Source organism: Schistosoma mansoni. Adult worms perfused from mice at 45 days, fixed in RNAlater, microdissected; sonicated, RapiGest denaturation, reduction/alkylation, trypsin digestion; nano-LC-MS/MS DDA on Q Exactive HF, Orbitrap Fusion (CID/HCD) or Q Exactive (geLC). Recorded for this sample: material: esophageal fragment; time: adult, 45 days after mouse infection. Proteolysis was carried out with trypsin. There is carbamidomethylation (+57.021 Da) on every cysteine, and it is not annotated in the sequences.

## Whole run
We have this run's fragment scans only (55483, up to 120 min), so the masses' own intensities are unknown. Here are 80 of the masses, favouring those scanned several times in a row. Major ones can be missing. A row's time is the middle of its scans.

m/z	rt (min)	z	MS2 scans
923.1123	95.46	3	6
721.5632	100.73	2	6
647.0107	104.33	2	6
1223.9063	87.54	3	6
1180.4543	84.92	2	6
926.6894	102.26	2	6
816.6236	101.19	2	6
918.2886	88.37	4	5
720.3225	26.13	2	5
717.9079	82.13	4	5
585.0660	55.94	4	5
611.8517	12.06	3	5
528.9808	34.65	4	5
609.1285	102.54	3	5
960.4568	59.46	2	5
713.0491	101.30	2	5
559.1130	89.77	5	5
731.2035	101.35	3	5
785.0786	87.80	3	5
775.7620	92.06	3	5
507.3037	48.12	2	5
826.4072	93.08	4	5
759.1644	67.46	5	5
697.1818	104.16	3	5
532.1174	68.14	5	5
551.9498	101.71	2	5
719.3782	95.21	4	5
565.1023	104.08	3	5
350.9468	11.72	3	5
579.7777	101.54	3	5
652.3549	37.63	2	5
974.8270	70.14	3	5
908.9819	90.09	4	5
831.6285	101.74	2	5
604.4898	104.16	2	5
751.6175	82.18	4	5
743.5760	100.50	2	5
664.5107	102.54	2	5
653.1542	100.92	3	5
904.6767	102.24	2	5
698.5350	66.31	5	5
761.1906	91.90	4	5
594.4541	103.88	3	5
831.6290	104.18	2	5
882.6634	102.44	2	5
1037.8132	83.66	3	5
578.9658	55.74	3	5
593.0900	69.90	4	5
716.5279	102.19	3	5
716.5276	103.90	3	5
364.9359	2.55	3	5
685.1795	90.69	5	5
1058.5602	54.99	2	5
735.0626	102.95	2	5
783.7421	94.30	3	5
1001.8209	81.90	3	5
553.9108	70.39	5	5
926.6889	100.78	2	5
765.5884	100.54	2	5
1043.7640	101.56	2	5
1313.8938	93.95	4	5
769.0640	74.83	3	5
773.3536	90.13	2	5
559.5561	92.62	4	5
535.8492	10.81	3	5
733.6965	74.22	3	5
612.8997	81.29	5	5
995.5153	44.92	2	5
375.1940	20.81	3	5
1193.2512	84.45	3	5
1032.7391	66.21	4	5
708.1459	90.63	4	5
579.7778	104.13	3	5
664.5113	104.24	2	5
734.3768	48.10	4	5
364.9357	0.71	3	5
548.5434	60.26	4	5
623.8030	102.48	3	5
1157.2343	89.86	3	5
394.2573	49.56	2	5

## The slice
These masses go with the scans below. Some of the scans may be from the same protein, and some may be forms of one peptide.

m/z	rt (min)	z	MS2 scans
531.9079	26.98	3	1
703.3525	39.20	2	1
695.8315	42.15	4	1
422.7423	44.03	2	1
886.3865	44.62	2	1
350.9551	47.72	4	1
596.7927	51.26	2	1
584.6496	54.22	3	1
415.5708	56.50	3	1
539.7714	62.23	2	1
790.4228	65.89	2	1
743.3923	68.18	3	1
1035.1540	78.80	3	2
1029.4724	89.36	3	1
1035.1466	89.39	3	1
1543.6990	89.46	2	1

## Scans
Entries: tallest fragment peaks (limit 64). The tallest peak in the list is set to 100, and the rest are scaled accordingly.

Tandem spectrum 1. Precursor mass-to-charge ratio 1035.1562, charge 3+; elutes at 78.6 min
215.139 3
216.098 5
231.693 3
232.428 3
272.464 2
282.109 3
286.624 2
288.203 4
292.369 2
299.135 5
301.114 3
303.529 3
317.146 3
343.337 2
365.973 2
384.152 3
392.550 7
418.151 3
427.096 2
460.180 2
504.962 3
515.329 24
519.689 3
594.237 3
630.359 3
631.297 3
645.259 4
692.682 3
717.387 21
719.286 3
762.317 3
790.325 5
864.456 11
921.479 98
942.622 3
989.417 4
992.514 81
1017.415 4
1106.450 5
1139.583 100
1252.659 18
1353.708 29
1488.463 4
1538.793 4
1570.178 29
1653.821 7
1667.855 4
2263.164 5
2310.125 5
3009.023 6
Hits:
1) QSTPSCTCLAWSADGQTLFAGFSDNLIR - 90%
Fragment assignments: 215.139 internal TL; 216.098 b2; 288.203 y2; 299.135 b3-H2O; 301.114 internal DGQ; 317.146 b3; 460.180 internal WSAD; 515.329 y4; 630.359 y5; 717.387 y6; 719.286 internal PSCTCL; 762.317 b7; 864.456 y7; 921.479 y8; 992.514 y9; 1017.415 b9-H2O; 1106.450 b10; 1139.583 y10; 1252.659 y11; 1353.708 y12; 1538.793 y14; 1653.821 y15

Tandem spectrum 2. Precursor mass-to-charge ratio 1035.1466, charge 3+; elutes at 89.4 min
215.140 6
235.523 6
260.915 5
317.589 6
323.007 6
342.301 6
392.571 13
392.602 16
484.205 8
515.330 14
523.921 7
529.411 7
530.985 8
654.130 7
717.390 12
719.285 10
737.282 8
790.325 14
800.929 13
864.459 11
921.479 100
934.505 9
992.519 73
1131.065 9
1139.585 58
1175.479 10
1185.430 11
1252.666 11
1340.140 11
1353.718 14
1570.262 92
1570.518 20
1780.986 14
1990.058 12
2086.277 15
Same precursor as scan 1, but 11 min later. The peaks in common include that scan's y4, y6, y7, y8, y9, y10, y11 and y12.
Hits:
1) QSTPSCTCLAWSADGQTLFAGFSDNLIR - 90%
Fragment assignments: 215.140 internal TL; 484.205 b5-NH3; 515.330 y4; 717.390 y6; 719.285 internal PSCTCL; 864.459 y7; 921.479 y8; 992.519 y9; 1139.585 y10; 1252.666 y11; 1353.718 y12

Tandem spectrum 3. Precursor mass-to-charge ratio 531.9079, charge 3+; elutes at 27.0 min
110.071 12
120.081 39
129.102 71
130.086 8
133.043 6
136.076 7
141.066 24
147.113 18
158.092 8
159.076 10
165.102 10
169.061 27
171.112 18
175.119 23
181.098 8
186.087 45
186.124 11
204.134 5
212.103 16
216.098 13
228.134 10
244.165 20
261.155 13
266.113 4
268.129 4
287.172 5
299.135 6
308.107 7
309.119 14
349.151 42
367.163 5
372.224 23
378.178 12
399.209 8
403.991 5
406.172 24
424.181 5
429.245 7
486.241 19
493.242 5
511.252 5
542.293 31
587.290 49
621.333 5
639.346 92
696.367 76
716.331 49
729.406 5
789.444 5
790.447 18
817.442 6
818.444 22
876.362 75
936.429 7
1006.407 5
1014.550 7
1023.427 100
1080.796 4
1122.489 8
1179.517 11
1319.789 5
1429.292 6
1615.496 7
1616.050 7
Hits:
1) ANASAGVFCETSSHR - 99%
Fragment assignments: 110.071 imm(H); 120.081 imm(F); 133.043 imm(C(cam)); 158.092 a2; 169.061 b2-NH3; 175.119 y1; 186.087 b2; 216.098 internal SAG; 228.134 internal AGV; 399.209 y3; 486.241 y4; 587.290 y5; 716.331 y6; 876.362 y7; 1006.407 y8-NH3; 1023.427 y8; 1122.489 y9; 1179.517 y10

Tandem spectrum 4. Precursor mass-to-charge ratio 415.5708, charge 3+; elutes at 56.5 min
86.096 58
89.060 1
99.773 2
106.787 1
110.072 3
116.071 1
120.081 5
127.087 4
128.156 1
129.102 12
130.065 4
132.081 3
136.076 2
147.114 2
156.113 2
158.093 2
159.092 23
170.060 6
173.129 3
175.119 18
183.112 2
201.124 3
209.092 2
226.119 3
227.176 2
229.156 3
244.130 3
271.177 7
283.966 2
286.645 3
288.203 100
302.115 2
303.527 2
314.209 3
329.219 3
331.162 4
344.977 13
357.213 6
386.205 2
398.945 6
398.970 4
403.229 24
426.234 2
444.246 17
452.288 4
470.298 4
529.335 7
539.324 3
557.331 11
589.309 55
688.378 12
Hits:
1) DKSLIVWDLR - 99%
Fragment assignments: 86.096 imm(L/I); 158.093 y1-NH3; 159.092 imm(W); 173.129 internal SL-CO; 175.119 y1; 183.112 internal SL-H2O; 201.124 internal SL; 226.119 b2-H2O; 227.176 internal LI; 244.130 b2; 271.177 y2-NH3; 286.645 y4-NH3²⁺; 288.203 y2; 302.115 internal WD; 314.209 internal SLI; 329.219 internal KSL; 331.162 b3; 386.205 y3-NH3; 403.229 y3; 426.234 b4-H2O; 444.246 b4; 529.335 a5; 539.324 b5-H2O; 557.331 b5; 589.309 y4; 688.378 y5

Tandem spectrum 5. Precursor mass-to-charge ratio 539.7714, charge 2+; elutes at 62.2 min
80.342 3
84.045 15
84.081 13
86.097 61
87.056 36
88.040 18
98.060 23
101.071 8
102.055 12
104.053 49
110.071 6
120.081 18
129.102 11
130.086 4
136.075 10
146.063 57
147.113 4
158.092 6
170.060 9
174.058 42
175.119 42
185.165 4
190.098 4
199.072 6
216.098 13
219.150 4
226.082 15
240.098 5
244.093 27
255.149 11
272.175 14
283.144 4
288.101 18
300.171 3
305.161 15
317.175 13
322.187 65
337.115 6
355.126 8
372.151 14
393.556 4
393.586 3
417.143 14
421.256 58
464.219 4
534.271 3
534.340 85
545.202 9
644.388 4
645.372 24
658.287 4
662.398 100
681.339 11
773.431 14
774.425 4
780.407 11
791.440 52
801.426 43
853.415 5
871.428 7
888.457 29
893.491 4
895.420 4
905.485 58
Hits:
1) [+42.0106]-MNEQLVFR - 99%
Fragment assignments: 84.045 imm(E-H2O); 86.097 imm(L/I); 87.056 imm(N); 101.071 imm(Q); 102.055 imm(E); 104.053 imm(M); 120.081 imm(F); 146.063 a1; 158.092 y1-NH3; 174.058 b1; 175.119 y1; 216.098 internal NE-CO; 226.082 internal NE-H2O; 244.093 internal NE; 288.101 b2; 305.161 y2-NH3; 322.187 y2; 372.151 internal NEQ; 417.143 b3; 421.256 y3; 534.340 y4; 545.202 b4; 645.372 y5-NH3; 658.287 b5; 662.398 y5; 773.431 y6-H2O; 791.440 y6; 888.457 y7-NH3; 905.485 y7

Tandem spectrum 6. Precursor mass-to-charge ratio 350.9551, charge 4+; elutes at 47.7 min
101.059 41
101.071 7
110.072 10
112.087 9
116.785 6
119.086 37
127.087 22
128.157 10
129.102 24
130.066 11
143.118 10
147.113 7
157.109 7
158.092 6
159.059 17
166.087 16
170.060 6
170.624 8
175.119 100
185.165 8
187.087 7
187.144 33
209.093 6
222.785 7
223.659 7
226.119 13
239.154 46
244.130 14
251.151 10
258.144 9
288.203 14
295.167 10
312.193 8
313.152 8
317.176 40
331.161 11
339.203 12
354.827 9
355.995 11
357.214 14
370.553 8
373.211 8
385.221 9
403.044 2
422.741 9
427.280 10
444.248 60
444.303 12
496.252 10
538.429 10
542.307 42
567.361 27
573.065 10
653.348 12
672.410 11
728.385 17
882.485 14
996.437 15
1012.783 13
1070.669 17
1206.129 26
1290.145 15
Relative to scan 4, the neutral mass is about 156.10 Da heavier. Recurring here: that scan's b2, b3, b4 and y1. Shifted by that mass: scan 4's y2 to 444.303 (y3 here).
Hits:
1) DKSLIVWDLRR - 98%
Fragment assignments: 112.087 imm(R-NH3); 157.109 y1-H2O; 158.092 y1-NH3; 166.087 b3²⁺; 175.119 y1; 226.119 b2-H2O; 244.130 b2; 313.152 b3-H2O; 331.161 b3; 373.211 y5²⁺; 385.221 internal DLR; 422.741 y6²⁺; 427.280 y3-NH3; 444.248 b4; 444.303 y3; 542.307 y4-NH3; 728.385 y5-NH3

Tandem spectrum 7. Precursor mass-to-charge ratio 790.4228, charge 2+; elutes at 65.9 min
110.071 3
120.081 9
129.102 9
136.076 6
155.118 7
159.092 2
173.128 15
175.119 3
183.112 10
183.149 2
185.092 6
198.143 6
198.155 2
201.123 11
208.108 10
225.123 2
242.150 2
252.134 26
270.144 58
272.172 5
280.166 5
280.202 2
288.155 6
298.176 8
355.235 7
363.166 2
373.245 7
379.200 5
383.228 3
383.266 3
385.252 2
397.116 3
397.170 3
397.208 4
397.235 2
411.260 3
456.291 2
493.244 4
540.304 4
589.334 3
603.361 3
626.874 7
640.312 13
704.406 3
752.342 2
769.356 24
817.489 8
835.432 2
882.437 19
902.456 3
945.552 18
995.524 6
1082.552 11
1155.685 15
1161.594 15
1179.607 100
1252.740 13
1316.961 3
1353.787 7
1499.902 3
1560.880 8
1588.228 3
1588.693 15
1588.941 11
Hits:
1) ISSIPSLIEFNTMK - 99%
Fragment assignments: 120.081 imm(F); 129.102 y1-H2O; 173.128 a2; 183.112 b2-H2O; 185.092 internal PS; 201.123 b2; 270.144 b3-H2O; 280.166 internal SIP-H2O; 288.155 b3; 298.176 internal SIP; 363.166 internal FNT; 379.200 y3; 383.228 b4-H2O; 411.260 internal IPSL; 493.244 y4; 540.304 internal PSLIE; 640.312 y5; 769.356 y6; 882.437 y7; 995.524 y8; 1082.552 y9; 1161.594 y10-H2O; 1179.607 y10

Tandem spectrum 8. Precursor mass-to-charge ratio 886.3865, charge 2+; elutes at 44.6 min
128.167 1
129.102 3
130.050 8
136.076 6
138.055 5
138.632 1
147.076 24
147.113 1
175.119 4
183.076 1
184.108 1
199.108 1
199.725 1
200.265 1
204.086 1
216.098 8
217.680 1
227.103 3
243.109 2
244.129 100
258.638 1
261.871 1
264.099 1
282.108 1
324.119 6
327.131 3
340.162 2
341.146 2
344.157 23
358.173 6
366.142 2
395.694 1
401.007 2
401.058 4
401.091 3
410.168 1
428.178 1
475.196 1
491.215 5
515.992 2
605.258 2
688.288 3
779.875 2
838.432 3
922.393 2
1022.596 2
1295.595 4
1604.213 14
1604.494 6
Hits:
1) TNQMPTYENTAYNPQ - 90%
Fragment assignments: 130.050 y1-NH3; 136.076 imm(Y); 147.076 y1; 199.108 internal PT; 216.098 b2; 227.103 y2-NH3; 243.109 internal NQ; 244.129 y2; 327.131 b3-NH3; 340.162 y3-H2O; 341.146 y3-NH3; 344.157 b3; 358.173 y3; 475.196 b4; 491.215 internal PTYE; 605.258 internal PTYEN

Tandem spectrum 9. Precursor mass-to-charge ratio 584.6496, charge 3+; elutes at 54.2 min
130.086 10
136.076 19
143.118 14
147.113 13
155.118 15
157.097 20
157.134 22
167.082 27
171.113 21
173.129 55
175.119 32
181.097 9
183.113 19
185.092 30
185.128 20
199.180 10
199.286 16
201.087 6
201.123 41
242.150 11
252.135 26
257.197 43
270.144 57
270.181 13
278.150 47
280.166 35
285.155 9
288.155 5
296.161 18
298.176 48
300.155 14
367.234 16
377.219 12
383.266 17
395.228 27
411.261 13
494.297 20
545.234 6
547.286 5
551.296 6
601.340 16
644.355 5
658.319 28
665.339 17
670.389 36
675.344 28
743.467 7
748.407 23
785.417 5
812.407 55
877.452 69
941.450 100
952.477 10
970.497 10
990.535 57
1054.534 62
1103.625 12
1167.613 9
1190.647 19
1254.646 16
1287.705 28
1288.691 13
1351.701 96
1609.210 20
Compared with scan 7, the neutral mass is about 172.10 Da heavier. Shared peaks include scan 7's b2 and b3. Shifted by that mass: scan 7's y3 to 551.296 (y4 here), y4 to 665.339 (y5 here), y5 to 812.407 (y6 here), y6 to 941.450 (y7 here), y7 to 1054.534 (y8 here).
Hits:
1) ISSIPSLIEFNTM[+15.9949]KR - 99%
Fragment assignments: 173.129 a2; 175.119 y1; 183.113 b2-H2O; 201.123 b2; 270.144 b3-H2O; 280.166 internal SIP-H2O; 288.155 b3; 298.176 internal SIP; 411.261 internal IPSL; 551.296 y4; 601.340 y5-CH4SO; 665.339 y5; 748.407 y6-CH4SO; 812.407 y6; 877.452 y7-CH4SO; 941.450 y7; 990.535 y8-CH4SO; 1054.534 y8; 1103.625 y9-CH4SO; 1167.613 y9; 1190.647 y10-CH4SO; 1254.646 y10; 1287.705 y11-CH4SO; 1351.701 y11

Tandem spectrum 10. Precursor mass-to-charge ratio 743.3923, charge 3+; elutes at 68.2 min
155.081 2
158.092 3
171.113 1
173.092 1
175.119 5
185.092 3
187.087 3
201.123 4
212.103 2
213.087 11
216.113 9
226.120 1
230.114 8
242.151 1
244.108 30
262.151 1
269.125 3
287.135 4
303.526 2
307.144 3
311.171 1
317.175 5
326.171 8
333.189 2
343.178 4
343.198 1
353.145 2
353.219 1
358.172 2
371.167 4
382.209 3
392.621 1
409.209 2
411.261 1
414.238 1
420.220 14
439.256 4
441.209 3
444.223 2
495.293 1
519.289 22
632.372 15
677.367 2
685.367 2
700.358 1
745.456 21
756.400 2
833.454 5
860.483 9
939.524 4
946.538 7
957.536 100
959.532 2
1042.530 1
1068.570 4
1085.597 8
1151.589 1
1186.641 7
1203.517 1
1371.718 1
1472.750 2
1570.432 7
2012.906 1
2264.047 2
Hits:
1) GWVTQIATNATQPDLLVSASR - 99%
Fragment assignments: 155.081 internal AT-H2O; 158.092 y1-NH3; 173.092 internal AT; 175.119 y1; 185.092 internal PD-CO; 201.123 internal VT; 212.103 internal TQ-H2O; 213.087 internal PD; 216.113 a2; 226.120 internal QP; 230.114 internal TQ; 242.151 internal QI; 244.108 b2; 262.151 y2; 269.125 internal ATN-H2O; 287.135 internal ATN; 326.171 internal PDL; 333.189 y3; 343.178 b3; 343.198 internal TQI; 358.172 internal ATNA; 414.238 internal TQIA; 420.220 y4; 439.256 internal PDLL; 444.223 b4; 519.289 y5; 632.372 y6; 685.367 b6; 745.456 y7; 756.400 b7; 860.483 y8; 939.524 y9-H2O; 957.536 y9; 1042.530 b10; 1068.570 y10-NH3; 1085.597 y10; 1186.641 y11; 1371.718 y13

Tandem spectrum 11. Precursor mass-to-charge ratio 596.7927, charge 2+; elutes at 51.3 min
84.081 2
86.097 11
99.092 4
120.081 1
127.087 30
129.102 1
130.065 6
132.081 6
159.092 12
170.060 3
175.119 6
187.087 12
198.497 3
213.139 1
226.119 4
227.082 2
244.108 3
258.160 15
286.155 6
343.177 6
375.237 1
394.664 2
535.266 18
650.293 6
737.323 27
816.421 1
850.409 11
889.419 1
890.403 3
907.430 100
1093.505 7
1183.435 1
Hits:
1) VWGLSDCSLR - 99%
Fragment assignments: 86.097 imm(L/I); 159.092 imm(W); 175.119 y1; 244.108 internal WG; 258.160 a2; 286.155 b2; 343.177 b3; 375.237 y3; 535.266 y4; 650.293 y5; 737.323 y6; 850.409 y7; 889.419 y8-H2O; 890.403 y8-NH3; 907.430 y8; 1093.505 y9

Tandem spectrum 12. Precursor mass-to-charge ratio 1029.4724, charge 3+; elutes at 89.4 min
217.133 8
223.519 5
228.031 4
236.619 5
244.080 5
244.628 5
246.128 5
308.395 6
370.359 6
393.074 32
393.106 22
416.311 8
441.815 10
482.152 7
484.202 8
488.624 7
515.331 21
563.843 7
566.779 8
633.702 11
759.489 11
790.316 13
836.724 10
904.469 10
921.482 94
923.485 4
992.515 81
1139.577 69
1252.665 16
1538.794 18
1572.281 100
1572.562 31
Compared with scan 2, the neutral mass is about 17.02 Da lighter. The peaks in common include that scan's y4, y8, y9, y10 and y11.
Hits:
1) [-17.0265]-QSTPSCTCLAWSADGQTLFAGFSDNLIR - 90%
Fragment assignments: 484.202 b5; 515.331 y4; 921.482 y8; 992.515 y9; 1139.577 y10; 1252.665 y11; 1538.794 y14

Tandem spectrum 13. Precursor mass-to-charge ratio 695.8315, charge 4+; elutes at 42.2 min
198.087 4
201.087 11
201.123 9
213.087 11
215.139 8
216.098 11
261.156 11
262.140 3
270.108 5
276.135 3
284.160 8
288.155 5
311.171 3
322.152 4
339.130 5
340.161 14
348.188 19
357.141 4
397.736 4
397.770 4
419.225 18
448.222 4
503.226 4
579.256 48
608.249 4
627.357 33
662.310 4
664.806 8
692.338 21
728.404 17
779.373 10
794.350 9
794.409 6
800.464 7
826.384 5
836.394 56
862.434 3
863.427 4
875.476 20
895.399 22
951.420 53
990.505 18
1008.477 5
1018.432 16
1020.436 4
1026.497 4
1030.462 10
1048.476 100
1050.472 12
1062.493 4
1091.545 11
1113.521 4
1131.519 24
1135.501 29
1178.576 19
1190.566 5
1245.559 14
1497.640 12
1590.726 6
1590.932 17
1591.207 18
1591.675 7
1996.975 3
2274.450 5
Hits:
1) TTHYGHTGYLNTVTVSPDGSLCASGGK - 99%
Fragment assignments: 198.087 internal NT-H2O; 201.123 internal TV; 213.087 internal PD; 216.098 internal NT; 261.156 y3; 270.108 internal PDG; 284.160 internal VSP; 288.155 internal TVS; 322.152 b3-H2O; 340.161 b3; 348.188 y4; 357.141 internal SPDG; 419.225 y5; 448.222 internal GYLN; 503.226 b4; 579.256 y6; 664.806 b12-H2O²⁺; 692.338 y7; 779.373 y8; 836.394 y9; 951.420 y10; 1018.432 b9; 1030.462 y11-H2O; 1048.476 y11; 1113.521 b10-H2O; 1131.519 b10; 1135.501 y12; 1245.559 b11

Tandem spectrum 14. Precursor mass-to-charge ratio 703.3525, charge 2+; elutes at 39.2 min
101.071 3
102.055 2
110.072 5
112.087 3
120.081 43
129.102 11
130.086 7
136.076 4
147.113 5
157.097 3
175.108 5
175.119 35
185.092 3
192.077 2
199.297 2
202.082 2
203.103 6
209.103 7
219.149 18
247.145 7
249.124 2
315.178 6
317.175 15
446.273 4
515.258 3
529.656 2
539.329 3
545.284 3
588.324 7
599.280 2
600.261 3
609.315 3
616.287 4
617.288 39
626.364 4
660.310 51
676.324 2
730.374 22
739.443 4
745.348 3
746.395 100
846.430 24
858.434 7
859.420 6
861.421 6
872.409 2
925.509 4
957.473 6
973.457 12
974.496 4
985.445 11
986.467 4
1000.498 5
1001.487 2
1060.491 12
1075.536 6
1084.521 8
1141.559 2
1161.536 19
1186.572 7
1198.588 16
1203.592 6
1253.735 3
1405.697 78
Hits:
1) TTWRDPNNVFR - 99%
Fragment assignments: 112.087 imm(R-NH3); 120.081 imm(F); 175.108 a2; 175.119 y1; 185.092 b2-H2O; 203.103 b2; 219.149 internal VF-CO; 247.145 internal VF; 545.284 b4; 660.310 b5; 746.395 y6; 861.421 y7; 985.445 b8; 1000.498 y8-NH3; 1084.521 b9; 1186.572 y9-NH3; 1203.592 y9; 1405.697 precursor

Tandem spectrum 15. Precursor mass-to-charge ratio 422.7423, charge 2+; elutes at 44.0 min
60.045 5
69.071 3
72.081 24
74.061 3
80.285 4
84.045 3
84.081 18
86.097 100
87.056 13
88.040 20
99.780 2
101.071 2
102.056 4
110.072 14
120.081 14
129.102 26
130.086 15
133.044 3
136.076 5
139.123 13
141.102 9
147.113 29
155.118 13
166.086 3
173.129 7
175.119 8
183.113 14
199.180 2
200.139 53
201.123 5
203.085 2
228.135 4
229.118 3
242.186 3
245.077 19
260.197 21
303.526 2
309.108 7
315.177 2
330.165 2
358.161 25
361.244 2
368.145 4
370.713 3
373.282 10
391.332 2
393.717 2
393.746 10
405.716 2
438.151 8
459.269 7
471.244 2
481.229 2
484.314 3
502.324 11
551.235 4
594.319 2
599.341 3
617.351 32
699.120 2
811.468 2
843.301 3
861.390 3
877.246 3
Hits:
1) NIDELLK - 90%
Fragment assignments: 84.045 imm(E-H2O); 84.081 imm(K-NH3); 86.097 imm(L/I); 87.056 a1; 88.040 imm(D); 102.056 imm(E); 129.102 y1-H2O; 130.086 y1-NH3; 147.113 y1; 200.139 a2; 201.123 internal ID-CO; 228.135 b2; 229.118 internal ID; 242.186 y2-H2O; 245.077 internal DE; 260.197 y2; 358.161 internal IDE; 373.282 y3; 471.244 internal IDEL; 484.314 y4-H2O; 502.324 y4; 599.341 y5-H2O; 617.351 y5

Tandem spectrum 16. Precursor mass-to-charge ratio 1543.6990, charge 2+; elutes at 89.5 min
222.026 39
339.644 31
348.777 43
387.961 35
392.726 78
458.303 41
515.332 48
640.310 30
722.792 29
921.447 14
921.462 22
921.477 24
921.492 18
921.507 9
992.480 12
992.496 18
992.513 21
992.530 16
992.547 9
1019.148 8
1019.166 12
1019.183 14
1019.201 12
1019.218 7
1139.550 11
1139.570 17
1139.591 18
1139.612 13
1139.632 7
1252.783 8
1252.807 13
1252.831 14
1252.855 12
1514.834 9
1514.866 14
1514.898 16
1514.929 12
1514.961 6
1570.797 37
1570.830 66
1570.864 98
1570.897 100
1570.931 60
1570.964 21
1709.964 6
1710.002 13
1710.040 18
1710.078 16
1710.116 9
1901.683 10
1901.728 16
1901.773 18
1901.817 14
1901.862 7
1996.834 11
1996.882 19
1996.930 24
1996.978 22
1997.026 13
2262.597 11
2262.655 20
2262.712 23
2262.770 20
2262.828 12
The same neutral mass as scan 12, in a different charge state and at about the same time. Shared peaks include that scan's y4, y8, y9 and y10.
Hits:
1) [-17.0265]-QSTPSCTCLAWSADGQTLFAGFSDNLIR - 60%
2) none of these - 40%
Fragment assignments: 515.332 y4; 921.477 y8; 992.513 y9; 1139.591 y10

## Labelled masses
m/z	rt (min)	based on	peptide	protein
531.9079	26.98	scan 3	ANASAGVFCETSSHR	Miff domain-containing protein (A0A5K4F3G8)
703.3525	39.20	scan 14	TTWRDPNNVFR	Thioredoxin domain-containing protein 17 (A0A146MGD6)
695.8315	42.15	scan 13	TTHYGHTGYLNTVTVSPDGSLCASGGK	Small ribosomal subunit protein RACK1 (Q8T6T3)
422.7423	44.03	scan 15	NIDELLK	Thioredoxin domain-containing protein 17 (A0A146MGD6)
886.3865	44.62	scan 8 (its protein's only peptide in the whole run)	TNQMPTYENTAYNPQ	Putative marvel-containing potential lipid raft-associated protein (G4VK94) (rests on one peptide)
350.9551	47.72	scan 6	DKSLIVWDLRR	Small ribosomal subunit protein RACK1 (Q8T6T3)
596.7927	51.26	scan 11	VWGLSDCSLR	Small ribosomal subunit protein RACK1 (Q8T6T3)
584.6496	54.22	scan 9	ISSIPSLIEFNTM[+15.9949]KR	Thioredoxin domain-containing protein 17 (A0A146MGD6)
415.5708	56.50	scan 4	DKSLIVWDLR	Small ribosomal subunit protein RACK1 (Q8T6T3)
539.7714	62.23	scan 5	[+42.0106]-MNEQLVFR	Small ribosomal subunit protein RACK1 (Q8T6T3)
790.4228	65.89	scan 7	ISSIPSLIEFNTMK	Thioredoxin domain-containing protein 17 (A0A146MGD6)
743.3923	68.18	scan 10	GWVTQIATNATQPDLLVSASR	Small ribosomal subunit protein RACK1 (Q8T6T3)
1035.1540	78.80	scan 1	QSTPSCTCLAWSADGQTLFAGFSDNLIR	Small ribosomal subunit protein RACK1 (Q8T6T3)
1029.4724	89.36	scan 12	[-17.0265]-QSTPSCTCLAWSADGQTLFAGFSDNLIR	Small ribosomal subunit protein RACK1 (Q8T6T3)
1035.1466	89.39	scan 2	QSTPSCTCLAWSADGQTLFAGFSDNLIR	Small ribosomal subunit protein RACK1 (Q8T6T3)
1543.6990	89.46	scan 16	[-17.0265]-QSTPSCTCLAWSADGQTLFAGFSDNLIR (uncertain)	Small ribosomal subunit protein RACK1 (Q8T6T3), if the peptide is right

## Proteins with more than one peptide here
- Scans 1, 2, 4, 5, 6, 10, 11, 12 and 13: 7 peptides of Small ribosomal subunit protein RACK1 (Q8T6T3). These scans cover residues 1-8, 16-47, 176-212 and 283-310 of its 315 residues. Scan 16 may belong here too.
- Scans 7, 9, 14 and 15: 4 peptides of Thioredoxin domain-containing protein 17 (c5482_g1_i1, A0A146MGD6). These scans cover residues 9-15, 73-83 and 90-104 of its 122 residues.